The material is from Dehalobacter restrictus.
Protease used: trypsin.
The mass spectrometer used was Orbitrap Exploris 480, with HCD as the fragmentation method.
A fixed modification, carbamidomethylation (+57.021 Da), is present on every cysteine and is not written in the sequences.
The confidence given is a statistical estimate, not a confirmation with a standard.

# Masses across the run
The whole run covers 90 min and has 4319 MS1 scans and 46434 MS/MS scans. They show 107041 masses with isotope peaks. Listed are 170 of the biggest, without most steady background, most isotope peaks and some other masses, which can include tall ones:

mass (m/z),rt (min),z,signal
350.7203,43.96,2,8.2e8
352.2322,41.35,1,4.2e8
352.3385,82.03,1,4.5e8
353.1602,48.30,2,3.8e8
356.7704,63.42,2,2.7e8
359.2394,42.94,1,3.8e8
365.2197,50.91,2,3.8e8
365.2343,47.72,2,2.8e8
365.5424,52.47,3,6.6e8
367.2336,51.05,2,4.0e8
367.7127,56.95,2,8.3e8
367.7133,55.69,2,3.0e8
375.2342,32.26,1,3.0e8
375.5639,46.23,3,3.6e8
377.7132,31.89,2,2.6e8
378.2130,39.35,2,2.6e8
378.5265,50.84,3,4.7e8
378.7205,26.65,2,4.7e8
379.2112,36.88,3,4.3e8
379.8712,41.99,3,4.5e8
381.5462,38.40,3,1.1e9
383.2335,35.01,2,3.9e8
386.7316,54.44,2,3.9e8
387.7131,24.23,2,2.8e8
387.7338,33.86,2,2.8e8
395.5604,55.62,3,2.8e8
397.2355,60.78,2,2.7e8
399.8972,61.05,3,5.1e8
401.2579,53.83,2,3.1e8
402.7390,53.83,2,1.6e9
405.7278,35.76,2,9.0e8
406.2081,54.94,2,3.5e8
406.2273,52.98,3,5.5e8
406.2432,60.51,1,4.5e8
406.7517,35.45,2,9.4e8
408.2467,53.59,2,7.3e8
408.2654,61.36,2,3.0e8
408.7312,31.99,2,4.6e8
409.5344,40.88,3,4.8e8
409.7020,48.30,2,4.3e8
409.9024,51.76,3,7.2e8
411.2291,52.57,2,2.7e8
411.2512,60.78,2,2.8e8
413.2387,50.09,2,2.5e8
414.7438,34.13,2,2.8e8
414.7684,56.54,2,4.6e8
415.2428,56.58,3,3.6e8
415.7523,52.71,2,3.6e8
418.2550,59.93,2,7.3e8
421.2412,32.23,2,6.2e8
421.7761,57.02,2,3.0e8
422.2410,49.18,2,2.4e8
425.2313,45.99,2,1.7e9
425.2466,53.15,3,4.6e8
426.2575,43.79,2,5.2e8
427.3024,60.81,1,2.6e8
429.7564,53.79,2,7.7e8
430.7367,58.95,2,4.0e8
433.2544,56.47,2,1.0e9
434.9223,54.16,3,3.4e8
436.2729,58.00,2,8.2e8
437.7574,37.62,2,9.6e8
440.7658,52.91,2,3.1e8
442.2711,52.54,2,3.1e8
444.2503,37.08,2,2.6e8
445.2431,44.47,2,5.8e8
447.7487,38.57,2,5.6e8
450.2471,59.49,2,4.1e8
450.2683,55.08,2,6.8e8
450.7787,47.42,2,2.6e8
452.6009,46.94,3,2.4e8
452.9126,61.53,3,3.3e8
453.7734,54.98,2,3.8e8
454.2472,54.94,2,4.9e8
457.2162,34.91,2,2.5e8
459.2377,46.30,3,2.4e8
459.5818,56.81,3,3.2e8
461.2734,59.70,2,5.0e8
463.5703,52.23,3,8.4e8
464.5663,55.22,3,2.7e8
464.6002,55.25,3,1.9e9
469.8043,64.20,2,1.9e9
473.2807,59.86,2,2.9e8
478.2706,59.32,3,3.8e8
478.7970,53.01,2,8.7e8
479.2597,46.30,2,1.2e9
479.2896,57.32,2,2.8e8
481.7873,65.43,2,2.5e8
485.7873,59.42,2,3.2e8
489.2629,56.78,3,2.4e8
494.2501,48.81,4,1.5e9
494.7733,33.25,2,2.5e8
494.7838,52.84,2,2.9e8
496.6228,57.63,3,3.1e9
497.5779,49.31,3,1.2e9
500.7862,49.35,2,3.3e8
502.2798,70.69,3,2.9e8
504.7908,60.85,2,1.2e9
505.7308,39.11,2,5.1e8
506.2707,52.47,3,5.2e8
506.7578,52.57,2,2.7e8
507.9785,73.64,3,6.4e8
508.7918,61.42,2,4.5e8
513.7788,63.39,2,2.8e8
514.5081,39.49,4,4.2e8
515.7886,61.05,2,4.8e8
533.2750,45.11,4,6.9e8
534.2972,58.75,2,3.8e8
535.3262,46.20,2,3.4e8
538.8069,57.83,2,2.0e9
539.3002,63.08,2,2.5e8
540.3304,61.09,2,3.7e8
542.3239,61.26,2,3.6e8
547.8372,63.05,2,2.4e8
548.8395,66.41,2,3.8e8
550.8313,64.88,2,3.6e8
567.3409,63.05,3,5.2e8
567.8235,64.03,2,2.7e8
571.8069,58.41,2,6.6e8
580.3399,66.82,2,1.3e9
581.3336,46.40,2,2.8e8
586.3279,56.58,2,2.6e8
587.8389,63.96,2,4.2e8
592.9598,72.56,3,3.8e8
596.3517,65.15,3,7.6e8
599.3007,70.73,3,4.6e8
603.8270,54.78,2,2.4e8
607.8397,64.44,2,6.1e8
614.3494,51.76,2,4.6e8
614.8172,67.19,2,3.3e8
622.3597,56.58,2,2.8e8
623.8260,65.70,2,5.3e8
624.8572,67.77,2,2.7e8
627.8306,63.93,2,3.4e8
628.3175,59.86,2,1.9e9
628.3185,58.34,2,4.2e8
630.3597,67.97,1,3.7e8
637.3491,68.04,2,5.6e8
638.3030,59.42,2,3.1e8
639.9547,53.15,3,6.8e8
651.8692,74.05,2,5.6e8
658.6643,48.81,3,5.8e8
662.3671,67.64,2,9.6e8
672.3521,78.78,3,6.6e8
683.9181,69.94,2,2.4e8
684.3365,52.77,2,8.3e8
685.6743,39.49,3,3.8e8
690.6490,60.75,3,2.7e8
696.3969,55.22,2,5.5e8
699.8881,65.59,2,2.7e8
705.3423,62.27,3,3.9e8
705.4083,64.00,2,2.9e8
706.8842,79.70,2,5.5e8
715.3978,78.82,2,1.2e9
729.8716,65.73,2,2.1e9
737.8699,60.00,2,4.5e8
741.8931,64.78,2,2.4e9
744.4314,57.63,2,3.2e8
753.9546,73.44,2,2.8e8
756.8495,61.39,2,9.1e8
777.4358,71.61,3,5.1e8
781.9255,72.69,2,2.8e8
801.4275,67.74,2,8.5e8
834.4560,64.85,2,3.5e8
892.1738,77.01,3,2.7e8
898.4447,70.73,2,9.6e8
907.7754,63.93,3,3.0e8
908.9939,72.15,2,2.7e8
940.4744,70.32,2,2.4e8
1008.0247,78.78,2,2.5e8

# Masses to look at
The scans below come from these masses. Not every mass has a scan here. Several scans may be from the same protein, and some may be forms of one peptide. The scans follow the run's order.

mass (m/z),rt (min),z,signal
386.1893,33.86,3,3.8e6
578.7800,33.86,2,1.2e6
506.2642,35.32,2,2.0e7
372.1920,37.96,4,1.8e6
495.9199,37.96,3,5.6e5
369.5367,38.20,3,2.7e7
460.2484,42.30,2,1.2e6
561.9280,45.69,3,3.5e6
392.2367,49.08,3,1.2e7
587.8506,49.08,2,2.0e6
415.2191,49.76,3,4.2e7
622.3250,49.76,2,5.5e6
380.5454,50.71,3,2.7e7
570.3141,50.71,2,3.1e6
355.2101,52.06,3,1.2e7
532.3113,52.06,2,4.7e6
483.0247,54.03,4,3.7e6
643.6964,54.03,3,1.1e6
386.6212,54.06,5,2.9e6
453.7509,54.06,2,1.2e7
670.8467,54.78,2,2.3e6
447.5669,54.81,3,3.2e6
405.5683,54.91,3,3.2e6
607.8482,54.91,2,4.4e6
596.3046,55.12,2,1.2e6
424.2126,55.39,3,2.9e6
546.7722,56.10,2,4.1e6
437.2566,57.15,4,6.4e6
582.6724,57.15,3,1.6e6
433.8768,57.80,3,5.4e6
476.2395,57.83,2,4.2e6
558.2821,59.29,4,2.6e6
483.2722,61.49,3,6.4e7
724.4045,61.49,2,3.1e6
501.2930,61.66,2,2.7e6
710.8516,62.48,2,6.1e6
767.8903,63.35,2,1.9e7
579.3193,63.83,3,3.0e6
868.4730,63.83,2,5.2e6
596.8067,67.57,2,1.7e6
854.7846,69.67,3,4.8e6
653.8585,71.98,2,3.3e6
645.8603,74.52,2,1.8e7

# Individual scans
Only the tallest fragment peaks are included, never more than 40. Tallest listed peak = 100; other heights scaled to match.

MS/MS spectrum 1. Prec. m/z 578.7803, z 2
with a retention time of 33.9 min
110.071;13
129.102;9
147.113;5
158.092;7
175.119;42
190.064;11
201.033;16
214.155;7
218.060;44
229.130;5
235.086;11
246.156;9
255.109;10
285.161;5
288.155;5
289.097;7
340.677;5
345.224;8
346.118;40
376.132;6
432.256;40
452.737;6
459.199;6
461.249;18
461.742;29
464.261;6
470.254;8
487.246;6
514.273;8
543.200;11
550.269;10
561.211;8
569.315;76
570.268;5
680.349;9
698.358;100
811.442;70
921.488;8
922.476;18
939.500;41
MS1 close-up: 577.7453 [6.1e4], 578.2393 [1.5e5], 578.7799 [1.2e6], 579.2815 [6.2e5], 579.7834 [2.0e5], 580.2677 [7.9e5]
Rank 1: GCQIEHSVAR (0.99)
Protein: Bifunctional protein GlmU (glmU, A0A857DGH1)
Peak assignments: 110.071 -> imm. H, 158.092 -> y1-NH3, 175.119 -> y1, 190.064 -> a2, 218.060 -> b2, 229.130 -> y2-NH3, 246.156 -> y2, 285.161 -> y5++, 289.097 -> int. CQ, 340.677 -> y6-H2O++, 345.224 -> y3, 346.118 -> b3, 432.256 -> y4, 459.199 -> b4, 461.249 -> y8-H2O++, 461.742 -> y8-NH3++, 470.254 -> y8++, 550.269 -> y9++, 569.315 -> y5, 570.268 -> prec-NH3++, 680.349 -> y6-H2O, 698.358 -> y6, 811.442 -> y7, 921.488 -> y8-H2O, 922.476 -> y8-NH3, 939.500 -> y8

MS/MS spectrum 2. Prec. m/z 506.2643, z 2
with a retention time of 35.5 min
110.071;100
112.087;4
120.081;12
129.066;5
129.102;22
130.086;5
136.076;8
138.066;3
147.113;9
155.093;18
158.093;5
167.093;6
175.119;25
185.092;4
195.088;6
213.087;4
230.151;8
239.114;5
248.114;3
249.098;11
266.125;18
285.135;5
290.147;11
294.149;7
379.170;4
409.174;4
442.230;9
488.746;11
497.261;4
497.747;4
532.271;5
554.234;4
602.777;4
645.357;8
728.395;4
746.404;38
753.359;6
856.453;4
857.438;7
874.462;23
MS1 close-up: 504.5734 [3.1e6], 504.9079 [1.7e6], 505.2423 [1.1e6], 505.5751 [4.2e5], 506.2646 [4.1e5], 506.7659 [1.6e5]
Rank 1: HQTIIEDR (0.99)
Protein: Bifunctional protein GlmU (glmU, A0A857DGH1)
Peak assignments: 110.071 -> imm. H, 112.087 -> imm. R-NH3, 158.093 -> y1-NH3, 175.119 -> y1, 248.114 -> b2-H2O, 249.098 -> b2-NH3, 266.125 -> b2, 290.147 -> y2, 497.261 -> prec-H2O++, 497.747 -> prec-NH3++, 532.271 -> y4, 645.357 -> y5, 728.395 -> y6-H2O, 746.404 -> y6, 856.453 -> y7-H2O, 857.438 -> y7-NH3, 874.462 -> y7

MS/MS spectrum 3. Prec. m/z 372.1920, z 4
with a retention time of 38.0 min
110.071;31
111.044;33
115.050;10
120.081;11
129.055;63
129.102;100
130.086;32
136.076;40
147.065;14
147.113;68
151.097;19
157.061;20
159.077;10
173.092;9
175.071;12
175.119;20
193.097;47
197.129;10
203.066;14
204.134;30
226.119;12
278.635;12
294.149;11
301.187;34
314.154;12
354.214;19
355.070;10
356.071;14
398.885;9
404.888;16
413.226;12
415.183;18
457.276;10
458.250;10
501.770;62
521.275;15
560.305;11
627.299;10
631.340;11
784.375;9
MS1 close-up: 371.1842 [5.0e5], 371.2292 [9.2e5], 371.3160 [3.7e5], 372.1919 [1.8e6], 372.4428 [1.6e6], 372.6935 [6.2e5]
Rank 1: SDAHRFDIDKPGK (0.99)
Protein: Molybdopterin-guanine dinucleotide biosynthesis protein B (mobB, A0A857DJ05)
Peak assignments: 110.071 -> imm. H, 120.081 -> imm. F, 129.102 -> y1-H2O, 130.086 -> y1-NH3, 147.113 -> y1, 151.097 -> y3++, 175.071 -> a2, 203.066 -> b2, 204.134 -> y2, 301.187 -> y3, 404.888 -> y10+++, 415.183 -> b7++

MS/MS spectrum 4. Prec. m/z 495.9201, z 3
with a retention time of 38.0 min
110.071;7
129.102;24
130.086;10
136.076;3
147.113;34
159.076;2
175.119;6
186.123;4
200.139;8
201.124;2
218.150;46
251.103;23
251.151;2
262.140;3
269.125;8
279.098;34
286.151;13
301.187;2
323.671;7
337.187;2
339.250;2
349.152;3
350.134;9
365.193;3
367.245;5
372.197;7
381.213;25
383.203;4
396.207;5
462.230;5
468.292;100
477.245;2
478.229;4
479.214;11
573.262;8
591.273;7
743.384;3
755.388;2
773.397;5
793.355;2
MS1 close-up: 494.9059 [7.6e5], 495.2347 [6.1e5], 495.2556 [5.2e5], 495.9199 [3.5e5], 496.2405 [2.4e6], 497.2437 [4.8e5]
Rank 1: SDAHRFDIDKPGK (0.60)
Protein: Molybdopterin-guanine dinucleotide biosynthesis protein B (mobB, A0A857DJ05), if the peptide is right
Peak assignments: 110.071 -> imm. H, 129.102 -> y1-H2O, 130.086 -> y1-NH3, 147.113 -> y1, 186.123 -> y2-H2O, 301.187 -> y3, 349.152 -> b6-NH3++, 755.388 -> y7-NH3

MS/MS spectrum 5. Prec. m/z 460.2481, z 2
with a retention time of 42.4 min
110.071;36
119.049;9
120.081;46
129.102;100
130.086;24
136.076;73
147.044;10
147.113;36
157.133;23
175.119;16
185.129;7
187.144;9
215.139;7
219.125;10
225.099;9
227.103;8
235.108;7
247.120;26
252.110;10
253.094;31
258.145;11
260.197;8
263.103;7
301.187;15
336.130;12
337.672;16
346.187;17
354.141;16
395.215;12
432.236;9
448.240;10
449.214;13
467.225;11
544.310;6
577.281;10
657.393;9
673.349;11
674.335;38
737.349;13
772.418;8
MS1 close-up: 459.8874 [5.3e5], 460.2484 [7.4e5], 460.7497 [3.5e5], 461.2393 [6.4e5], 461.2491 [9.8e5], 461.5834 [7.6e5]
Rank 1: FDIDKPGK (0.99)
Protein: Molybdopterin-guanine dinucleotide biosynthesis protein B (mobB, A0A857DJ05)
Peak assignments: 120.081 -> imm. F, 129.102 -> y1-H2O, 130.086 -> y1-NH3, 147.113 -> y1, 235.108 -> a2, 263.103 -> b2, 301.187 -> y3, 544.310 -> y5, 657.393 -> y6, 772.418 -> y7

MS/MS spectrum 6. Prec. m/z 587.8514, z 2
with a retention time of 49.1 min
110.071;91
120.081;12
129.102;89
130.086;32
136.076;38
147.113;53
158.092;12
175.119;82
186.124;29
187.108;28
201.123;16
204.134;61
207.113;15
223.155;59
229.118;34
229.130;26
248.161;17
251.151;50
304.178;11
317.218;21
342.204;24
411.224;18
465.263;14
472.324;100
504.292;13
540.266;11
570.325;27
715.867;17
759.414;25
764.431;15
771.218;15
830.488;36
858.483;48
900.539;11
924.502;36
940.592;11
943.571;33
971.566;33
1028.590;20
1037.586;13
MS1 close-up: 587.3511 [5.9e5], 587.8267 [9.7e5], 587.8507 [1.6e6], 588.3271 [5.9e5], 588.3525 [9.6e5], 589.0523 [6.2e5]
Rank 1: AYLRPGTVLGK (0.99)
Protein: Bifunctional protein GlmU (glmU, A0A857DGH1)
Peak assignments: 129.102 -> y1-H2O, 130.086 -> y1-NH3, 136.076 -> imm. Y, 147.113 -> y1, 186.124 -> y2-H2O, 187.108 -> y2-NH3, 204.134 -> y2, 207.113 -> a2, 317.218 -> y3, 504.292 -> b4, 759.414 -> b7, 830.488 -> a8, 858.483 -> b8, 940.592 -> y9, 943.571 -> a9, 971.566 -> b9, 1028.590 -> b10

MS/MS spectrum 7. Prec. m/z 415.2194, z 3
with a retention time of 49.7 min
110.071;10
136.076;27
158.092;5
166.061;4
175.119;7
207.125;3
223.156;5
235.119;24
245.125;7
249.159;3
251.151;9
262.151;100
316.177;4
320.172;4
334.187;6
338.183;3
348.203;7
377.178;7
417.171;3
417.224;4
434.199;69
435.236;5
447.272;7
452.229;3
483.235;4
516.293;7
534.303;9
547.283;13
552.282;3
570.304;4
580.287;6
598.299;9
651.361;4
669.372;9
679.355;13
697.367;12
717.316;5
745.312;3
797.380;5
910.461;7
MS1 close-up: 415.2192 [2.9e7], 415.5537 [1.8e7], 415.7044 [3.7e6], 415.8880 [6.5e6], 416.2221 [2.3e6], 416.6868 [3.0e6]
Rank 1: VPHLSYIGDSR (0.99)
Protein: Bifunctional protein GlmU (glmU, A0A857DGH1)
Peak assignments: 110.071 -> imm. H, 136.076 -> imm. Y, 158.092 -> y1-NH3, 175.119 -> y1, 207.125 -> int. PH-CO, 223.156 -> int. HL-CO, 235.119 -> int. PH, 245.125 -> y2-NH3, 251.151 -> int. HL, 262.151 -> y2, 316.177 -> b3-H2O, 320.172 -> int. HLS-H2O, 334.187 -> b3, 338.183 -> int. HLS, 348.203 -> int. PHL, 377.178 -> y3, 417.171 -> y4-NH3, 434.199 -> y4, 435.236 -> int. PHLS, 447.272 -> b4, 516.293 -> b5-H2O, 534.303 -> b5, 547.283 -> y5, 598.299 -> int. PHLSY, 669.372 -> a6, 679.355 -> b6-H2O, 697.367 -> b6, 797.380 -> y7, 910.461 -> y8

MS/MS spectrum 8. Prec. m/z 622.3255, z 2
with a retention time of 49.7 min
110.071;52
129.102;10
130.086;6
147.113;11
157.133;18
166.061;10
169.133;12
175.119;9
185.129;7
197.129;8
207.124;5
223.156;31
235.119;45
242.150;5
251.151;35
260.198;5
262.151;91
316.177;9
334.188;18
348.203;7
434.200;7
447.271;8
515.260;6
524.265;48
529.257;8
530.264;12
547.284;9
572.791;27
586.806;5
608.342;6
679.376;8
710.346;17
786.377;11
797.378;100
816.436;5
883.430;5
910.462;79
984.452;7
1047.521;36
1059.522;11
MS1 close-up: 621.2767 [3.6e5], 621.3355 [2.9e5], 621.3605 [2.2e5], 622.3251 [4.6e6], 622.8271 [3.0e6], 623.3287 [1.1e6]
Same neutral mass as scan 7, in a different charge state and at about the same time. Shared peaks include that scan's b3, b4, y1, y2, y4, y5, y7 and y8.
Rank 1: VPHLSYIGDSR (0.99)
Protein: Bifunctional protein GlmU (glmU, A0A857DGH1)
Peak assignments: 110.071 -> imm. H, 169.133 -> a2, 175.119 -> y1, 197.129 -> b2, 207.124 -> int. PH-CO, 223.156 -> int. HL-CO, 235.119 -> int. PH, 251.151 -> int. HL, 262.151 -> y2, 316.177 -> b3-H2O, 334.188 -> b3, 348.203 -> int. PHL, 434.200 -> y4, 447.271 -> b4, 515.260 -> y9-H2O++, 524.265 -> y9++, 547.284 -> y5, 572.791 -> y10++, 710.346 -> y6, 797.378 -> y7, 910.462 -> y8, 1047.521 -> y9

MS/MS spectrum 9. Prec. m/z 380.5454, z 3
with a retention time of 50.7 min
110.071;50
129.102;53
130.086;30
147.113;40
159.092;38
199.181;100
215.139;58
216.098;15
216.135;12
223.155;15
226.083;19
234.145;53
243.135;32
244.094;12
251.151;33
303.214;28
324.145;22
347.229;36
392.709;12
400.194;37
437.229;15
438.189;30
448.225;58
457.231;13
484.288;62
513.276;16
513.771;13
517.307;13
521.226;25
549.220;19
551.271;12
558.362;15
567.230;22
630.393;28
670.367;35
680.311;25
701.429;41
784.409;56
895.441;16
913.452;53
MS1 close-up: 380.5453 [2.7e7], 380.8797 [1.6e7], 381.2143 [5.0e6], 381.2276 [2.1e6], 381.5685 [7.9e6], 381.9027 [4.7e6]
Rank 1: IIENWHLSK (0.99)
Protein: Bifunctional protein GlmU (glmU, A0A857DGH1)
Peak assignments: 110.071 -> imm. H, 129.102 -> y1-H2O, 130.086 -> y1-NH3, 147.113 -> y1, 159.092 -> imm. W, 199.181 -> a2, 215.139 -> int. IE-CO, 216.098 -> int. EN-CO, 216.135 -> y2-H2O, 223.155 -> int. HL-CO, 226.083 -> int. EN-H2O, 234.145 -> y2, 243.135 -> int. IE, 244.094 -> int. EN, 251.151 -> int. HL, 324.145 -> int. WH, 347.229 -> y3, 392.709 -> y6++, 437.229 -> int. WHL, 438.189 -> int. NWH, 448.225 -> y7-H2O++, 457.231 -> y7++, 484.288 -> y4, 513.771 -> y8++, 551.271 -> int. NWHL, 567.230 -> int. ENWH, 670.367 -> y5, 784.409 -> y6, 895.441 -> y7-H2O, 913.452 -> y7

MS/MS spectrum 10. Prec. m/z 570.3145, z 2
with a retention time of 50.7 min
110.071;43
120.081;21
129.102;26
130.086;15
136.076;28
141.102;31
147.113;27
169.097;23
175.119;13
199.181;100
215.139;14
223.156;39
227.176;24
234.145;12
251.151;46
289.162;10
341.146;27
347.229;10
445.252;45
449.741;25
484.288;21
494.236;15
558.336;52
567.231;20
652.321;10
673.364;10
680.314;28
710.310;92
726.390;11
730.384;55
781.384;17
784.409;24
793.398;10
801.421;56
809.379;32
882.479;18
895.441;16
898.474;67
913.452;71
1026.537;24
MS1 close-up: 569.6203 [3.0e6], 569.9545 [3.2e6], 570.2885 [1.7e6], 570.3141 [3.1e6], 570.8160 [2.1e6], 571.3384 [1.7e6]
Same neutral mass as scan 9, at another charge and at about the same time. Recurring here: scan 9's y1, y2, y3, y4, y6 and y7.
Rank 1: IIENWHLSK (0.99)
Protein: Bifunctional protein GlmU (glmU, A0A857DGH1)
Peak assignments: 110.071 -> imm. H, 129.102 -> y1-H2O, 130.086 -> y1-NH3, 147.113 -> y1, 199.181 -> a2, 227.176 -> b2, 234.145 -> y2, 347.229 -> y3, 484.288 -> y4, 567.231 -> int. ENWH, 784.409 -> y6, 793.398 -> b6, 895.441 -> y7-H2O, 913.452 -> y7, 1026.537 -> y8
Likely interfering peptide: HIGADTDVPAGDIGVGGR (3+), giving 175.119 -> y1, 251.151 -> b2, 289.162 -> y3, 445.252 -> y5, 494.236 -> b5, 558.336 -> y6, 673.364 -> y7, 710.310 -> b7, 730.384 -> y8, 801.421 -> y9, 809.379 -> b8, 898.474 -> y10

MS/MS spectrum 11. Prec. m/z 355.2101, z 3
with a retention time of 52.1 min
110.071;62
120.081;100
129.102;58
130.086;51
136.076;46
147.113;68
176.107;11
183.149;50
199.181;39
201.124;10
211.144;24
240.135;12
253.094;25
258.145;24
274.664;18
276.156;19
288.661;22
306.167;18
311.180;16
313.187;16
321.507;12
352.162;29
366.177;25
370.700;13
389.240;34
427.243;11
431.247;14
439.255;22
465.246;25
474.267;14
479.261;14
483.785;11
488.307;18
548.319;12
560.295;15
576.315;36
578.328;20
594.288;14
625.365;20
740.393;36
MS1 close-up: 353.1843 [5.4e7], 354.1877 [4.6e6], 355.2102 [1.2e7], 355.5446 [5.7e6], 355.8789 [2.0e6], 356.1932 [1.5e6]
Rank 1: PLIDHVLEK (0.99)
Protein: Bifunctional protein GlmU (glmU, A0A857DGH1)
Peak assignments: 110.071 -> imm. H, 129.102 -> y1-H2O, 130.086 -> y1-NH3, 147.113 -> y1, 183.149 -> a2, 211.144 -> b2, 253.094 -> int. DH, 258.145 -> y2-H2O, 276.156 -> y2, 288.661 -> b5++, 313.187 -> y5++, 352.162 -> int. DHV, 366.177 -> int. IDH, 370.700 -> y6++, 389.240 -> y3, 427.243 -> y7++, 439.255 -> b4, 465.246 -> int. IDHV, 479.261 -> int. LIDH, 483.785 -> y8++, 488.307 -> y4, 548.319 -> a5, 576.315 -> b5, 625.365 -> y5, 740.393 -> y6

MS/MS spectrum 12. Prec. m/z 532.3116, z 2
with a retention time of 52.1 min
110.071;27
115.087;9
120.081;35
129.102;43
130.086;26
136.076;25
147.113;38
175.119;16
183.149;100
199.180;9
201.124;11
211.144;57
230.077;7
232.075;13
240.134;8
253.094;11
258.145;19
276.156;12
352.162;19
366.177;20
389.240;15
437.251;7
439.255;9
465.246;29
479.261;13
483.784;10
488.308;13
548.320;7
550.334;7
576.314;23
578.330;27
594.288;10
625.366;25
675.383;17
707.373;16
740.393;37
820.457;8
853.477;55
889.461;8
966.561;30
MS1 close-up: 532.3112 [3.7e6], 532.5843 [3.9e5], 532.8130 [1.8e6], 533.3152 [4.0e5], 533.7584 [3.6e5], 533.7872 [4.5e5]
Same neutral mass as scan 11, in a different charge state and at about the same time. Shared peaks include scan 11's b5, y1, y2, y3, y4, y5, y6 and y8++.
Rank 1: PLIDHVLEK (0.99)
Protein: Bifunctional protein GlmU (glmU, A0A857DGH1)
Peak assignments: 110.071 -> imm. H, 129.102 -> y1-H2O, 130.086 -> y1-NH3, 147.113 -> y1, 183.149 -> a2, 211.144 -> b2, 253.094 -> int. DH, 258.145 -> y2-H2O, 276.156 -> y2, 352.162 -> int. DHV, 366.177 -> int. IDH, 389.240 -> y3, 439.255 -> b4, 465.246 -> int. IDHV, 479.261 -> int. LIDH, 483.784 -> y8++, 488.308 -> y4, 548.320 -> a5, 576.314 -> b5, 625.366 -> y5, 675.383 -> b6, 740.393 -> y6, 853.477 -> y7, 966.561 -> y8

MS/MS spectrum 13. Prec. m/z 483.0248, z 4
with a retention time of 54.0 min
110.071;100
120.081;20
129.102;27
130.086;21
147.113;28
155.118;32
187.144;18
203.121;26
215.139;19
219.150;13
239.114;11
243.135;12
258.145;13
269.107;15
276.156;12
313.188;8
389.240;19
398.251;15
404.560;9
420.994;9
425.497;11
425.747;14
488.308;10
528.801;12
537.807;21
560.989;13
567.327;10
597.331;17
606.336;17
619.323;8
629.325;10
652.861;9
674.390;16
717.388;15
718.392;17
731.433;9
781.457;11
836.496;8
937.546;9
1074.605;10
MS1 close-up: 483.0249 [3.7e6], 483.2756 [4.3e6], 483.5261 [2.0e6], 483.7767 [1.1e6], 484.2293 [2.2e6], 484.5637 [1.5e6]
Against scan 12, this peptide measures about 865.46 Da heavier. Shared peaks include scan 12's y1, y2, y3 and y4.
Rank 1: VMHTLAGRPLIDHVLEK (0.90)
Protein: Bifunctional protein GlmU (glmU, A0A857DGH1)
Peak assignments: 110.071 -> imm. H, 129.102 -> y1-H2O, 130.086 -> y1-NH3, 147.113 -> y1, 187.144 -> int. TL-CO, 203.121 -> a2, 215.139 -> int. TL, 239.114 -> int. HT, 243.135 -> int. LE, 258.145 -> y2-H2O, 269.107 -> int. MH, 276.156 -> y2, 313.188 -> y5++, 389.240 -> y3, 398.251 -> int. LAGR, 425.497 -> y15++++, 425.747 -> y15++++ M+1, 488.308 -> y4, 652.861 -> b12++, 674.390 -> y12++, 781.457 -> y14++

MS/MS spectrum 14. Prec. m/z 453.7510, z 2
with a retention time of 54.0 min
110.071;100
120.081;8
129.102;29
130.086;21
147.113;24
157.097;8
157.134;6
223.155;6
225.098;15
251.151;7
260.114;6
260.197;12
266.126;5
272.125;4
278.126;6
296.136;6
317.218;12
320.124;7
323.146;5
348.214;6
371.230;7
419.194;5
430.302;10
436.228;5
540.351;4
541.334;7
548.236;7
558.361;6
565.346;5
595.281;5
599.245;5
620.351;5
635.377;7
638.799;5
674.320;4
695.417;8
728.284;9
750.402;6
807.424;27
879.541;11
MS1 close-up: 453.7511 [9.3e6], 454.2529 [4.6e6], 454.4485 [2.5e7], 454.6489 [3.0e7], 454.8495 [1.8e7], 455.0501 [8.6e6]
Rank 1: VGDFVEIK (0.99)
Protein: Bifunctional protein GlmU (glmU, A0A857DGH1)
Peak assignments: 120.081 -> imm. F, 129.102 -> a2, 130.086 -> y1-NH3, 147.113 -> y1, 157.097 -> b2, 260.197 -> y2, 272.125 -> b3, 320.124 -> int. GDF, 371.230 -> y3-H2O, 419.194 -> b4, 635.377 -> y5, 750.402 -> y6, 807.424 -> y7

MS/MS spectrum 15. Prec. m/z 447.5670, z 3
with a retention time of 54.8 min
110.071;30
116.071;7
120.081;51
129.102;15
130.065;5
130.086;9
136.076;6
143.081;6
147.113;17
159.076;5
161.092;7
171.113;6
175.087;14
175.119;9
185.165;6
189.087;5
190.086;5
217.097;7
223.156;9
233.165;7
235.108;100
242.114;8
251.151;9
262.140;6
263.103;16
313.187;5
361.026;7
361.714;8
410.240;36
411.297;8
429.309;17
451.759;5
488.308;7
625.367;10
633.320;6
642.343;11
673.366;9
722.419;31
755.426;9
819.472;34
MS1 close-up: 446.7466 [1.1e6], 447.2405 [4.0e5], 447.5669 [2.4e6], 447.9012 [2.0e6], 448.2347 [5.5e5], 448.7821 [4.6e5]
Rank 1: DFASTPPHLLDK (0.99)
Protein: Chemotaxis protein CheR (GQ588_11780, A0A857DIV7)
Peak assignments: 110.071 -> imm. H, 120.081 -> imm. F, 129.102 -> y1-H2O, 130.086 -> y1-NH3, 147.113 -> y1, 159.076 -> int. AS, 161.092 -> int. ST-CO, 189.087 -> int. ST, 223.156 -> int. HL-CO, 235.108 -> a2, 251.151 -> int. HL, 262.140 -> y2, 263.103 -> b2, 313.187 -> y5++, 361.714 -> y6++, 410.240 -> y7++, 451.759 -> y8-H2O++, 488.308 -> y4, 625.367 -> y5, 673.366 -> int. PPHLLD, 722.419 -> y6, 819.472 -> y7

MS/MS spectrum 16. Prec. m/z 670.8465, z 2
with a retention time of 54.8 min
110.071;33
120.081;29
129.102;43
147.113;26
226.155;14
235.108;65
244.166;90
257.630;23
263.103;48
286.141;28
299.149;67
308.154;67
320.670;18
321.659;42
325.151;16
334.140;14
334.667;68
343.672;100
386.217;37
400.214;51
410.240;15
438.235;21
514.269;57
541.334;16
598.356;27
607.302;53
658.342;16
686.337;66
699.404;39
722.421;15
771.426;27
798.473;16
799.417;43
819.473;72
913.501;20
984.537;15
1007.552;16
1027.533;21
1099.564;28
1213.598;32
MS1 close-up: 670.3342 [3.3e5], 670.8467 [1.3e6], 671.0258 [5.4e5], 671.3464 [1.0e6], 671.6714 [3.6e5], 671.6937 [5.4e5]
The same neutral mass as scan 15, in a different charge state and at about the same time. The peaks in common include that scan's b2, y1, y6, y7 and y7++.
Rank 1: DFASTPPHLLDK (0.90)
Protein: Chemotaxis protein CheR (GQ588_11780, A0A857DIV7)
Peak assignments: 110.071 -> imm. H, 120.081 -> imm. F, 129.102 -> y1-H2O, 147.113 -> y1, 235.108 -> a2, 263.103 -> b2, 286.141 -> int. STP, 334.140 -> b3, 410.240 -> y7++, 722.421 -> y6, 819.473 -> y7, 1007.552 -> y9
Likely interfering peptide: RGYHTAILDADVTGPSIPK (3+), giving 244.166 -> y2, 541.334 -> y5, 598.356 -> y6, 686.337 -> b6, 699.404 -> y7, 798.473 -> y8, 799.417 -> b7, 913.501 -> y9, 984.537 -> y10, 1027.533 -> b9, 1099.564 -> y11, 1213.598 -> b11

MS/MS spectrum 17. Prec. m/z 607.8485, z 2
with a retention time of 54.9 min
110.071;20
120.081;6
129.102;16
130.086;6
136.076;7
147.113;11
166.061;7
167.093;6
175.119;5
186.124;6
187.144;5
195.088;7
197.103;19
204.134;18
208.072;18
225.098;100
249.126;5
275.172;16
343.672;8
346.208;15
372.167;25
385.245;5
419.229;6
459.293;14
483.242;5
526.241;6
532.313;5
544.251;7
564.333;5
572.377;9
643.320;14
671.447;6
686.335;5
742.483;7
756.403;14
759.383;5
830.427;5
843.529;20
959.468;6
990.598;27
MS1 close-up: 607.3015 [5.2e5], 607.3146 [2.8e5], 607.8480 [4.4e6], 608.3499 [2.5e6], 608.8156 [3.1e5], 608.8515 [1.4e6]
Rank 1: SHFTAVILAAGK (0.99)
Protein: Bifunctional protein GlmU (glmU, A0A857DGH1)
Peak assignments: 110.071 -> imm. H, 120.081 -> imm. F, 129.102 -> y1-H2O, 130.086 -> y1-NH3, 147.113 -> y1, 186.124 -> y2-H2O, 197.103 -> a2, 204.134 -> y2, 225.098 -> b2, 275.172 -> y3, 346.208 -> y4, 372.167 -> b3, 385.245 -> int. TAVI, 419.229 -> int. FTAV, 459.293 -> y5, 526.241 -> b5-H2O, 544.251 -> b5, 564.333 -> y11++, 572.377 -> y6, 643.320 -> b6, 671.447 -> y7, 742.483 -> y8, 756.403 -> b7, 843.529 -> y9, 990.598 -> y10

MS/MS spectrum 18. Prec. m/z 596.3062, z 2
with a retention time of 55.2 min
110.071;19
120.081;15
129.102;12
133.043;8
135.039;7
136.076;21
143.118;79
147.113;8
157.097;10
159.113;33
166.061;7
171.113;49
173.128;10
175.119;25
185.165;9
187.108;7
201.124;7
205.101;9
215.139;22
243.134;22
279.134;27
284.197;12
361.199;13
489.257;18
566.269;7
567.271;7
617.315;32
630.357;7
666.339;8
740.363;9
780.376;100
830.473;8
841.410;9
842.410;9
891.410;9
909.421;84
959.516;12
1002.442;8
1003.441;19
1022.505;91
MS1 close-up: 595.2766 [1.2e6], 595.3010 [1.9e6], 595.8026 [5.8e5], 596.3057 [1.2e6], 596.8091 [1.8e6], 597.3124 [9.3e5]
Rank 1: TMESIVQEVR (0.90)
Protein: Ribosomal protein uS12 methylthiotransferase RimO (rimO, A0A857DI22)
Peak assignments: 175.119 -> y1, 205.101 -> a2, 630.357 -> y5, 830.473 -> y7, 959.516 -> y8

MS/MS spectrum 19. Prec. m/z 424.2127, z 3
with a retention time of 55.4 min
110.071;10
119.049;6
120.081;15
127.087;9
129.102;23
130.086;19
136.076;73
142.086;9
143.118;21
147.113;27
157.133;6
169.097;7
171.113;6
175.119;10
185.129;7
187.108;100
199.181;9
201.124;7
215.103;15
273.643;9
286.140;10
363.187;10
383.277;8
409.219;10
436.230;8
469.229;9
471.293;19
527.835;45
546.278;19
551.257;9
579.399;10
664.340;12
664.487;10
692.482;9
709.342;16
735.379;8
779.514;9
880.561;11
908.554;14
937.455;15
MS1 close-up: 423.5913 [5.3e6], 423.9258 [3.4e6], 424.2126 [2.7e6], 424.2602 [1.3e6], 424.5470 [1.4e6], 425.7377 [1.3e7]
Rank 1: YGIDLYHAYR (0.99)
Protein: Ribosomal protein uS12 methylthiotransferase RimO (rimO, A0A857DI22)
Peak assignments: 110.071 -> imm. H, 136.076 -> imm. Y, 175.119 -> y1, 273.643 -> y4++, 286.140 -> int. GID, 409.219 -> y3, 469.229 -> y7++, 546.278 -> y4, 709.342 -> y5, 937.455 -> y7

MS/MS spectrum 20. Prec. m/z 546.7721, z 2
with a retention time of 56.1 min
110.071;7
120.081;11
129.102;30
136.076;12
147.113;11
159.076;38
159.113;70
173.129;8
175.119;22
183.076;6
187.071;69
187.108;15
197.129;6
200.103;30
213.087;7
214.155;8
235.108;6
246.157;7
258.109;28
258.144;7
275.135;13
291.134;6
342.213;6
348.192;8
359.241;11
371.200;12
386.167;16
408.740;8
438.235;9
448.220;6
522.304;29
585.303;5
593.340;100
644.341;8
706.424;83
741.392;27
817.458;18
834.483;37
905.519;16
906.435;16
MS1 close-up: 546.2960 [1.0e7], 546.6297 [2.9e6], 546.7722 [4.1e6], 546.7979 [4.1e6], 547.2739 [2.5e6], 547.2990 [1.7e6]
Rank 1: SVSSFFYQK (0.99)
Protein: Chemotaxis protein CheR (GQ588_11780, A0A857DIV7)
Peak assignments: 120.081 -> imm. F, 129.102 -> y1-H2O, 136.076 -> imm. Y, 147.113 -> y1, 159.113 -> a2, 187.108 -> b2, 258.144 -> y2-NH3, 438.235 -> y3, 585.303 -> y4, 906.435 -> y7

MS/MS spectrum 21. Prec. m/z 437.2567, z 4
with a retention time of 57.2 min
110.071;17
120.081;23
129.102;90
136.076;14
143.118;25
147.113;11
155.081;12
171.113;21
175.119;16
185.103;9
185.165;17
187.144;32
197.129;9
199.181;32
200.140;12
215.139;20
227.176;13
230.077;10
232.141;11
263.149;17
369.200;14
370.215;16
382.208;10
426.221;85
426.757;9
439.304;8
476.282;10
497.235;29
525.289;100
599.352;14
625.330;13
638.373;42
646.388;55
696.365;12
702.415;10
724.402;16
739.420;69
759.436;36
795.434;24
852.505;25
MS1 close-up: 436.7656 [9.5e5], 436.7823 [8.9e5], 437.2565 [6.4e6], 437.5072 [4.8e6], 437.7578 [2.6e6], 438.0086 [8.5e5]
Rank 1: VAKPGINDVITIVGHGR (0.99)
Protein: Bifunctional protein GlmU (glmU, A0A857DGH1)
Peak assignments: 110.071 -> imm. H, 143.118 -> a2, 155.081 -> int. PG, 171.113 -> b2, 175.119 -> y1, 185.103 -> y3++, 187.144 -> int. IT-CO, 197.129 -> int. IT-H2O, 200.140 -> int. AK, 215.139 -> int. IT, 230.077 -> int. ND, 232.141 -> y2, 263.149 -> y5++, 369.200 -> y3, 370.215 -> y7++, 382.208 -> int. PGIN, 426.221 -> y4, 426.757 -> y8++, 497.235 -> int. PGIND, 525.289 -> y5, 638.373 -> y6, 724.402 -> y14++, 739.420 -> y7, 795.434 -> b8, 852.505 -> y8

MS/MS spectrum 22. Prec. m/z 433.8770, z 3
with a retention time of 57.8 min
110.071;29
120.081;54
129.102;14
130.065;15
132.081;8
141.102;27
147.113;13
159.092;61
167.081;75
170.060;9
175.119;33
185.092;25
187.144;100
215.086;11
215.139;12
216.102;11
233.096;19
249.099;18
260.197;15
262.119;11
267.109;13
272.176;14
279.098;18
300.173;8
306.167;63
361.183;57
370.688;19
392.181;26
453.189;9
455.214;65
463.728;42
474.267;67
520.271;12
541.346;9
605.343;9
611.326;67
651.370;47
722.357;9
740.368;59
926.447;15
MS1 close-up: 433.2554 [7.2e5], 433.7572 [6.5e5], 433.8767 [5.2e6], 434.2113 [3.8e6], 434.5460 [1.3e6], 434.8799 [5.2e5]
Rank 1: EMLWEHLGER (0.99)
Protein: Bifunctional protein GlmU (glmU, A0A857DGH1)
Peak assignments: 110.071 -> imm. H, 159.092 -> imm. W, 175.119 -> y1, 233.096 -> a2, 249.099 -> int. EH-H2O, 267.109 -> int. EH, 272.176 -> int. LW-CO, 300.173 -> int. LW, 306.167 -> y5++, 361.183 -> y3, 370.688 -> y6++, 453.189 -> int. WEH, 455.214 -> y7-NH3++, 463.728 -> y7++, 474.267 -> y4, 520.271 -> y8++, 611.326 -> y5, 722.357 -> y6-H2O, 740.368 -> y6, 926.447 -> y7

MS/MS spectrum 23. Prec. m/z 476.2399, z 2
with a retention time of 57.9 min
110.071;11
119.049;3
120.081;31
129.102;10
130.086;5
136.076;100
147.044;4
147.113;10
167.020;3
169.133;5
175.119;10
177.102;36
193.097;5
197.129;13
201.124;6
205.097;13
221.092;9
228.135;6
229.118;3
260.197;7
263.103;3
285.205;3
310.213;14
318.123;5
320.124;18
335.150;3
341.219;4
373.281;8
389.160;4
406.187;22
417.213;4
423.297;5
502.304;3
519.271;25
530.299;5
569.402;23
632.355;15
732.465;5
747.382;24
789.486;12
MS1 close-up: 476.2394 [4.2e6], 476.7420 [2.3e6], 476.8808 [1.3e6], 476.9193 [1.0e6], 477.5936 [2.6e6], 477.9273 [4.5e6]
Rank 1: GFDLIACR (0.70); or GFDLLACR (0.30)
The sequence fits with Ile and with Leu.
Protein: Chemotaxis protein CheR (GQ588_11780, A0A857DIV7)
Peak assignments for the leading candidate: 120.081 -> imm. F, 175.119 -> y1, 177.102 -> a2, 201.124 -> int. DL-CO, 205.097 -> b2, 229.118 -> int. DL, 263.103 -> int. FD, 318.123 -> y2-NH3, 320.124 -> b3, 335.150 -> y2, 389.160 -> y3-NH3, 406.187 -> y3, 519.271 -> y4, 632.355 -> y5, 747.382 -> y6
Likely interfering peptide: YGYPVILK (2+), giving 147.113 -> y1, 221.092 -> b2, 260.197 -> y2, 373.281 -> y3, 569.402 -> y5, 732.465 -> y6, 789.486 -> y7

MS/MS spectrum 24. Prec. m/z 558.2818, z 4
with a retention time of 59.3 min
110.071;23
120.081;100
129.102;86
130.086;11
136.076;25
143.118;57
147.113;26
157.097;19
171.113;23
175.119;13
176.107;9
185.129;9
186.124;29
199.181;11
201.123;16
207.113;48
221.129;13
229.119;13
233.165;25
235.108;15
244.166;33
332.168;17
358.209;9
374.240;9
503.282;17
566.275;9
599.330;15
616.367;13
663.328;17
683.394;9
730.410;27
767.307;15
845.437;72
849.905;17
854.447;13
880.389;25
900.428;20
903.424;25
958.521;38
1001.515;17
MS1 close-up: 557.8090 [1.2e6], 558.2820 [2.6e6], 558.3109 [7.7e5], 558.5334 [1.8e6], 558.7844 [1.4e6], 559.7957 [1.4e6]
Rank 1: GILFTGCTEHLFGQSQHGLK (0.90)
Protein: Chemotaxis protein CheR (GQ588_11780, A0A857DIV7)
Peak assignments: 110.071 -> imm. H, 120.081 -> imm. F, 129.102 -> y1-H2O, 130.086 -> y1-NH3, 143.118 -> a2, 147.113 -> y1, 171.113 -> b2, 849.905 -> y15++, 854.447 -> y8, 900.428 -> y16++, 1001.515 -> y9

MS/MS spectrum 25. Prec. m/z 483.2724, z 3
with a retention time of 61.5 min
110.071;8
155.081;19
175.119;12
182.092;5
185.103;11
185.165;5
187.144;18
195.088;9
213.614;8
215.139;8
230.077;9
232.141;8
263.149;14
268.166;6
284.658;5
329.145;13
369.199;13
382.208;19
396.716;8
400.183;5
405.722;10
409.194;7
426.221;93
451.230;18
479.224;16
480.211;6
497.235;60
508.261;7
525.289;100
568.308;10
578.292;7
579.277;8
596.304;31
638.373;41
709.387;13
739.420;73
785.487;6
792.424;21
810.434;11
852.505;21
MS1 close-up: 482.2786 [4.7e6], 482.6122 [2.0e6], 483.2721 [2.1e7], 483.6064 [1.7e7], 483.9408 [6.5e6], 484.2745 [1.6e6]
Against scan 21, this peptide measures about 298.20 Da lighter. Recurring here: that scan's y3, y3++, y4, y5, y5++, y6, y7 and y8. Moved by the same mass: that scan's b8 to 497.235 (b5 here).
Rank 1: PGINDVITIVGHGR (0.99)
Protein: Bifunctional protein GlmU (glmU, A0A857DGH1)
Peak assignments: 110.071 -> imm. H, 155.081 -> b2, 175.119 -> y1, 185.103 -> y3++, 187.144 -> int. IT-CO, 195.088 -> int. GH, 213.614 -> y4++, 215.139 -> int. IT, 230.077 -> int. ND, 232.141 -> y2, 263.149 -> y5++, 268.166 -> b3, 329.145 -> int. NDV, 369.199 -> y3, 382.208 -> b4, 400.183 -> int. GIND, 409.194 -> y4-NH3, 426.221 -> y4, 479.224 -> b5-H2O, 480.211 -> b5-NH3, 497.235 -> b5, 508.261 -> y5-NH3, 525.289 -> y5, 568.308 -> a6, 578.292 -> b6-H2O, 579.277 -> b6-NH3, 596.304 -> b6, 638.373 -> y6, 709.387 -> b7, 739.420 -> y7, 792.424 -> b8-H2O, 810.434 -> b8, 852.505 -> y8

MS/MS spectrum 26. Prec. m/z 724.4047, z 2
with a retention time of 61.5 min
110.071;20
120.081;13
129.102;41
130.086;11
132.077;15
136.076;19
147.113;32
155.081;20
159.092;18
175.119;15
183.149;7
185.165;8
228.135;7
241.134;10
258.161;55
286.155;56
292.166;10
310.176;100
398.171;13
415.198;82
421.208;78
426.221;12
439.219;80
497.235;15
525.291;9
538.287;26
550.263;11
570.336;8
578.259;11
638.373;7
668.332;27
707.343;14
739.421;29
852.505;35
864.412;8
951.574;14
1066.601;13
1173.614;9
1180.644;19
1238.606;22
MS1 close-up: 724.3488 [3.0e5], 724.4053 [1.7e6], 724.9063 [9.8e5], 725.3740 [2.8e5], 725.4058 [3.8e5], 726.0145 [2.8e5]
Same neutral mass as scan 25, at another charge and at about the same time. Shared peaks include that scan's b2, b5, y1, y4, y5, y6, y7 and y8.
Rank 1: PGINDVITIVGHGR (0.99)
Protein: Bifunctional protein GlmU (glmU, A0A857DGH1)
Peak assignments: 110.071 -> imm. H, 155.081 -> b2, 175.119 -> y1, 426.221 -> y4, 497.235 -> b5, 525.291 -> y5, 638.373 -> y6, 739.421 -> y7, 852.505 -> y8, 951.574 -> y9, 1066.601 -> y10, 1180.644 -> y11

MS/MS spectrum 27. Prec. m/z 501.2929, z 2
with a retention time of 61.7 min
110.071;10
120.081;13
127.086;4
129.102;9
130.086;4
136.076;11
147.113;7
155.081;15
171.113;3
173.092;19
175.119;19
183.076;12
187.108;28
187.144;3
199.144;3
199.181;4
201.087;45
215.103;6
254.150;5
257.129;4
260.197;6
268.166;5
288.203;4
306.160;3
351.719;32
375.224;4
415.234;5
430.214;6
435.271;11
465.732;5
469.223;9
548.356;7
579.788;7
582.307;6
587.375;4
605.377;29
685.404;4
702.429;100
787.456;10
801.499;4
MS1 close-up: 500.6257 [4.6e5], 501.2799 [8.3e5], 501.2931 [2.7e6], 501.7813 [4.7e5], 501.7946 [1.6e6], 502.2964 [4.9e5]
Rank 1: EAVPGIFIR (0.99)
Protein: Ribosomal protein uS12 methylthiotransferase RimO (rimO, A0A857DI22)
Peak assignments: 120.081 -> imm. F, 127.086 -> int. PG-CO, 155.081 -> int. PG, 171.113 -> int. AV, 173.092 -> a2, 175.119 -> y1, 183.076 -> b2-H2O, 201.087 -> b2, 254.150 -> int. VPG, 268.166 -> int. AVP, 288.203 -> y2, 351.719 -> y6++, 415.234 -> int. PGIF, 435.271 -> y3, 548.356 -> y4, 605.377 -> y5, 685.404 -> y6-NH3, 702.429 -> y6, 801.499 -> y7

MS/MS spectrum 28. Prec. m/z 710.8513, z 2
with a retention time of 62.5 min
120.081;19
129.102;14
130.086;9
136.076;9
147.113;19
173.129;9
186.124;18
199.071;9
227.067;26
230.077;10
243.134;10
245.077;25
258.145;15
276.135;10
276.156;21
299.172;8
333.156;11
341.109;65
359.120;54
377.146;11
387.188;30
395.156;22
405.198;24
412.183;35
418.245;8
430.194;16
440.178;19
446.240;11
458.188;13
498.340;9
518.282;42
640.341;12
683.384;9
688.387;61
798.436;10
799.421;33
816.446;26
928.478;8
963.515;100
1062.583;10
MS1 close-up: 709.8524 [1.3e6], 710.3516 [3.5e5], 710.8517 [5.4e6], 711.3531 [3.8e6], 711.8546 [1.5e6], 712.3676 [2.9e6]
Rank 1: EDNVFQGIIEEK (0.99)
Protein: Bifunctional protein GlmU (glmU, A0A857DGH1)
Peak assignments: 120.081 -> imm. F, 129.102 -> y1-H2O, 130.086 -> y1-NH3, 147.113 -> y1, 227.067 -> b2-H2O, 230.077 -> int. DN, 243.134 -> int. IE, 245.077 -> b2, 258.145 -> y2-H2O, 276.135 -> int. FQ, 276.156 -> y2, 299.172 -> int. QGI, 333.156 -> int. FQG, 341.109 -> b3-H2O, 359.120 -> b3, 387.188 -> y3-H2O, 405.198 -> y3, 430.194 -> a4, 440.178 -> b4-H2O, 446.240 -> int. FQGI, 458.188 -> b4, 518.282 -> y4, 688.387 -> y6, 798.436 -> y7-H2O, 799.421 -> y7-NH3, 816.446 -> y7, 963.515 -> y8, 1062.583 -> y9

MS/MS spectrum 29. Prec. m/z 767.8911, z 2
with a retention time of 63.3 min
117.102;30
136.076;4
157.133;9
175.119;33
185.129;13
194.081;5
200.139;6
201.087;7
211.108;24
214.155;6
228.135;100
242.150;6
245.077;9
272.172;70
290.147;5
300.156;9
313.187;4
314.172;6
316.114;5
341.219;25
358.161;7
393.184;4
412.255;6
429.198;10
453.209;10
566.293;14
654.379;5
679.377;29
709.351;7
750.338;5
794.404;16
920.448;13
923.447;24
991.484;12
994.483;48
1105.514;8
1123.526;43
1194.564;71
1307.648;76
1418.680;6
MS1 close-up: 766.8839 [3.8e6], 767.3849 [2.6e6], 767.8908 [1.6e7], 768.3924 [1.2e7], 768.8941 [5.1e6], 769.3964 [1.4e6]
Rank 1: VQLAEAEDILYDR (0.99)
Protein: Bifunctional protein GlmU (glmU, A0A857DGH1)
Peak assignments: 136.076 -> imm. Y, 175.119 -> y1, 200.139 -> a2, 201.087 -> int. AE, 211.108 -> b2-NH3, 214.155 -> int. QL-CO, 228.135 -> b2, 242.150 -> int. QL, 245.077 -> int. ED, 290.147 -> y2, 313.187 -> int. QLA, 314.172 -> int. LAE, 316.114 -> int. AED, 341.219 -> b3, 358.161 -> int. EDI, 412.255 -> b4, 453.209 -> y3, 566.293 -> y4, 679.377 -> y5, 709.351 -> y12-H2O++, 794.404 -> y6, 923.447 -> y7, 994.483 -> y8, 1105.514 -> y9-H2O, 1123.526 -> y9, 1194.564 -> y10, 1307.648 -> y11, 1418.680 -> y12-NH3
Likely interfering peptide: LADELAGIEFSDPR (2+), giving 185.129 -> b2, 272.172 -> y2, 300.156 -> b3, 429.198 -> b4, 750.338 -> y6, 920.448 -> y8, 991.484 -> y9

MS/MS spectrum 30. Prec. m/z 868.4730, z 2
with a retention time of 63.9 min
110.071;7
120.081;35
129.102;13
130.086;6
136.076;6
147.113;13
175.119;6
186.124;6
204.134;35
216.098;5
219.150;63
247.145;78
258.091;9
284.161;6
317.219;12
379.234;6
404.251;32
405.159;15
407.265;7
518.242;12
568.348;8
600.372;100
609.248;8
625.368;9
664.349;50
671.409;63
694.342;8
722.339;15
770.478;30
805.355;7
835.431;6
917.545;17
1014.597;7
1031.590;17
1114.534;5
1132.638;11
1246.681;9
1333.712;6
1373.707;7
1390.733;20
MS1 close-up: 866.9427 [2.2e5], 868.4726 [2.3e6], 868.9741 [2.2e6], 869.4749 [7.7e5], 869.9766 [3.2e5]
Rank 1: VFVGSNTNFVAPVSIGK (0.99)
Protein: Bifunctional protein GlmU (glmU, A0A857DGH1)
Peak assignments: 120.081 -> imm. F, 129.102 -> y1-H2O, 130.086 -> y1-NH3, 147.113 -> y1, 186.124 -> y2-H2O, 204.134 -> y2, 216.098 -> int. NT, 219.150 -> a2, 247.145 -> b2, 284.161 -> int. PVS, 317.219 -> y3, 404.251 -> y4, 600.372 -> y6, 671.409 -> y7, 770.478 -> y8, 917.545 -> y9, 1031.590 -> y10, 1132.638 -> y11, 1246.681 -> y12, 1333.712 -> y13, 1373.707 -> y14-NH3, 1390.733 -> y14

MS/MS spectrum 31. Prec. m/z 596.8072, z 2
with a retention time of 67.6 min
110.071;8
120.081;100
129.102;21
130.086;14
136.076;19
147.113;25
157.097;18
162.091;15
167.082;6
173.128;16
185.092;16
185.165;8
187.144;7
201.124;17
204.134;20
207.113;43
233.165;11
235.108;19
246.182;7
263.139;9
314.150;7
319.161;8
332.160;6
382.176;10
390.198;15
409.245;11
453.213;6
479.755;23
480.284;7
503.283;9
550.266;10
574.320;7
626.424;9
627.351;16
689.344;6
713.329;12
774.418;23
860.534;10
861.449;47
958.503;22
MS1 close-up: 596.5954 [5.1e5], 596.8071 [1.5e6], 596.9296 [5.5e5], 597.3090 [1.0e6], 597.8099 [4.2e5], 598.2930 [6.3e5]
Rank 1: FSPSFFAYVK (0.99)
Protein: Ribosomal protein uS12 methylthiotransferase RimO (rimO, A0A857DI22)
Peak assignments: 120.081 -> imm. F, 129.102 -> y1-H2O, 130.086 -> y1-NH3, 136.076 -> imm. Y, 147.113 -> y1, 157.097 -> int. SP-CO, 167.082 -> int. SP-H2O, 185.092 -> int. SP, 207.113 -> a2, 235.108 -> b2, 246.182 -> y2, 263.139 -> int. YV, 314.150 -> b3-H2O, 332.160 -> b3, 382.176 -> int. SFF, 409.245 -> y3, 453.213 -> int. SFFA, 479.755 -> y8++, 480.284 -> y4, 550.266 -> int. PSFFA, 627.351 -> y5, 713.329 -> b6, 774.418 -> y6, 861.449 -> y7, 958.503 -> y8

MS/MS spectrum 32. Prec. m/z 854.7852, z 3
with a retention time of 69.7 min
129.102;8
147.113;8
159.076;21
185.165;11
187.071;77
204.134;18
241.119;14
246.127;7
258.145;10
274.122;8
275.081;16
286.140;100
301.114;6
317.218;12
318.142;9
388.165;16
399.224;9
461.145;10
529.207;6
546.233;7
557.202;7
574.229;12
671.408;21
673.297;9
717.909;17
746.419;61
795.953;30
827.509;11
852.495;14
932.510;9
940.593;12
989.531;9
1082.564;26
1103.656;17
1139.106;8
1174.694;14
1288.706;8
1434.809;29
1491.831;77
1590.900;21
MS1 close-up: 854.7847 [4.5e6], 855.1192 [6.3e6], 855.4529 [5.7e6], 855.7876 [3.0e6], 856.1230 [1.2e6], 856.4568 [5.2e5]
Against scan 6, the neutral mass is about 1387.65 Da heavier. The peaks in common include that scan's y1, y2, y3 and y9.
Rank 1: DAVIGENCLVGPYAYLRPGTVLGK (0.99)
Protein: Bifunctional protein GlmU (glmU, A0A857DGH1)
Peak assignments: 129.102 -> y1-H2O, 147.113 -> y1, 159.076 -> a2, 187.071 -> b2, 204.134 -> y2, 246.127 -> int. CL-CO, 258.145 -> a3, 274.122 -> int. CL, 275.081 -> int. NC, 286.140 -> b3, 301.114 -> int. GEN, 317.218 -> y3, 318.142 -> int. GPY, 388.165 -> int. NCL, 399.224 -> b4, 461.145 -> int. GENC, 671.408 -> y7, 717.909 -> y13++, 746.419 -> y14++, 795.953 -> y15++, 827.509 -> y8, 852.495 -> y16++, 932.510 -> y17++, 940.593 -> y9, 989.531 -> y18++, 1082.564 -> y20++, 1103.656 -> y10, 1139.106 -> y21++, 1174.694 -> y11, 1434.809 -> y13, 1491.831 -> y14, 1590.900 -> y15

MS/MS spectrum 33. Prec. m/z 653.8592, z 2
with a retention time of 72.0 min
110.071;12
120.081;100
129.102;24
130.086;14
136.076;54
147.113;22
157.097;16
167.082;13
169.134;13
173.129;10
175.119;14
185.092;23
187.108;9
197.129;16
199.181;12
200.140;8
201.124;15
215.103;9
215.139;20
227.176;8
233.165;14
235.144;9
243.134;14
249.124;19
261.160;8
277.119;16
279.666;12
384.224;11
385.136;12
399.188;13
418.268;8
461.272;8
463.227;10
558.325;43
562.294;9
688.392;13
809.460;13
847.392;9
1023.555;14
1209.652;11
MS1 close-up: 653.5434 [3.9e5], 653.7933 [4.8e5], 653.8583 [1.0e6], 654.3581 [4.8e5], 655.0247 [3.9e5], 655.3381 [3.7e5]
Rank 1: PSVDVMFLSLAK (0.90)
Peak assignments: 120.081 -> imm. F, 129.102 -> y1-H2O, 130.086 -> y1-NH3, 147.113 -> y1, 157.097 -> a2, 167.082 -> b2-H2O, 185.092 -> b2, 200.140 -> y2-H2O, 201.124 -> y2-NH3, 399.188 -> b4, 418.268 -> y4, 809.460 -> y7, 1023.555 -> y9, 1209.652 -> y11

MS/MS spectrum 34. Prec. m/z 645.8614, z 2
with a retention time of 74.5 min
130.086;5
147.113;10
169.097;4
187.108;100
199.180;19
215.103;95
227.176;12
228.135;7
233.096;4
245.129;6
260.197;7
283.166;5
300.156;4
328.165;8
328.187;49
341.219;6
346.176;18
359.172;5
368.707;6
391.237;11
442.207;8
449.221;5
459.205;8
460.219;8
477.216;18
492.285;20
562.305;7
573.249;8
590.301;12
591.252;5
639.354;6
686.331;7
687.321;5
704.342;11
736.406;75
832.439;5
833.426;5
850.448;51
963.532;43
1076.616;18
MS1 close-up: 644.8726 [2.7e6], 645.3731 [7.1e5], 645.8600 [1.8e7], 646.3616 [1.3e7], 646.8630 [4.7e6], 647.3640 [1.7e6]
Rank 1: DVILNPFTMIK (0.99)
Protein: Bifunctional protein GlmU (glmU, A0A857DGH1)
Peak assignments: 130.086 -> y1-NH3, 147.113 -> y1, 187.108 -> a2, 199.180 -> int. IL-CO, 215.103 -> b2, 227.176 -> int. IL, 228.135 -> int. LN, 233.096 -> int. TM, 245.129 -> int. PF, 260.197 -> y2, 328.165 -> int. PFT-H2O, 328.187 -> b3, 341.219 -> int. ILN, 346.176 -> int. PFT, 359.172 -> int. NPF, 368.707 -> y6++, 391.237 -> y3, 460.219 -> int. NPFT, 477.216 -> int. PFTM, 492.285 -> y4, 590.301 -> int. PFTMI, 639.354 -> y5, 736.406 -> y6, 832.439 -> y7-H2O, 833.426 -> y7-NH3, 850.448 -> y7, 963.532 -> y8, 1076.616 -> y9

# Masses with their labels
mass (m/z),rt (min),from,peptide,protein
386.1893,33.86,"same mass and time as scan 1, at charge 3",GCQIEHSVAR,glmU
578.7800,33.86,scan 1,GCQIEHSVAR,glmU
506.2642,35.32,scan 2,HQTIIEDR,glmU
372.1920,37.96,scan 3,SDAHRFDIDKPGK,mobB
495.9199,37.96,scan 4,SDAHRFDIDKPGK (uncertain),"mobB, if the peptide is right"
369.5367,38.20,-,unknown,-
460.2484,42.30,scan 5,FDIDKPGK,mobB
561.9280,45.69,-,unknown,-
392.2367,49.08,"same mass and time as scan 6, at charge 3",AYLRPGTVLGK,glmU
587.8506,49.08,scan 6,AYLRPGTVLGK,glmU
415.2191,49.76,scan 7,VPHLSYIGDSR,glmU
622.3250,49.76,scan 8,VPHLSYIGDSR,glmU
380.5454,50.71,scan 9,IIENWHLSK,glmU
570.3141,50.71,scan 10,IIENWHLSK,glmU
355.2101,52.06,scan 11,PLIDHVLEK,glmU
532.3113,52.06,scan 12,PLIDHVLEK,glmU
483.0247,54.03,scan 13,VMHTLAGRPLIDHVLEK,glmU
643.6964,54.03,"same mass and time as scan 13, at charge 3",VMHTLAGRPLIDHVLEK,glmU
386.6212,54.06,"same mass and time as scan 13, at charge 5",VMHTLAGRPLIDHVLEK,glmU
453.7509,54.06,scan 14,VGDFVEIK,glmU
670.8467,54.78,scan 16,DFASTPPHLLDK,Chemotaxis protein CheR (A0A857DIV7)
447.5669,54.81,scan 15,DFASTPPHLLDK,Chemotaxis protein CheR (A0A857DIV7)
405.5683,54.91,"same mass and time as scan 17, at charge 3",SHFTAVILAAGK,glmU
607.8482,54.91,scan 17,SHFTAVILAAGK,glmU
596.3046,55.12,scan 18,TMESIVQEVR,rimO
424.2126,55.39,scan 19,YGIDLYHAYR,rimO
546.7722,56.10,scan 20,SVSSFFYQK,Chemotaxis protein CheR (A0A857DIV7)
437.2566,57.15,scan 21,VAKPGINDVITIVGHGR,glmU
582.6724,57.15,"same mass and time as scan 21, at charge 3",VAKPGINDVITIVGHGR,glmU
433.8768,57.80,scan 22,EMLWEHLGER,glmU
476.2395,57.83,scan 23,GFDLIACR (I or L uncertain),Chemotaxis protein CheR (A0A857DIV7)
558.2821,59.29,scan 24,GILFTGCTEHLFGQSQHGLK,Chemotaxis protein CheR (A0A857DIV7)
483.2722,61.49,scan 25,PGINDVITIVGHGR,glmU
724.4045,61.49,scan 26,PGINDVITIVGHGR,glmU
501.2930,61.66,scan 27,EAVPGIFIR,rimO
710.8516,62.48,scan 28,EDNVFQGIIEEK,glmU
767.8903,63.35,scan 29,VQLAEAEDILYDR,glmU
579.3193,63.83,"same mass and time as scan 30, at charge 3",VFVGSNTNFVAPVSIGK,glmU
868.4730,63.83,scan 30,VFVGSNTNFVAPVSIGK,glmU
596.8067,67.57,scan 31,FSPSFFAYVK,rimO
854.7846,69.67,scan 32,DAVIGENCLVGPYAYLRPGTVLGK,glmU
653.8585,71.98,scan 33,PSVDVMFLSLAK,-
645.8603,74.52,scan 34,DVILNPFTMIK,glmU

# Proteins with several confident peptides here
- Scans 1, 2, 6, 7, 8, 9, 10, 11, 12, 13, 14, 17, 21, 22, 25, 26, 28, 29, 30, 32 and 34: 17 peptides of Bifunctional protein GlmU (glmU, A0A857DGH1). These scans cover residues 2-13, 24-67, 144-155, 229-241, 270-280, 305-338, 342-349, 359-369, 391-415 and 443-451 of its 453 residues.
- Scans 3 and 5: 2 peptides of Molybdopterin-guanine dinucleotide biosynthesis protein B (mobB, A0A857DJ05). These scans cover residues 41-53 of its 169 residues. Scan 4 may belong here too.
- Scans 15, 16, 20, 23 and 24: 4 peptides of Chemotaxis protein CheR (GQ588_11780, A0A857DIV7). These scans cover residues 157-168, 202-209 and 235-263 of its 264 residues.
- Scans 18, 19, 27 and 31: 4 peptides of Ribosomal protein uS12 methylthiotransferase RimO (rimO, A0A857DI22). These scans cover residues 141-150, 175-184, 204-213 and 291-299 of its 441 residues.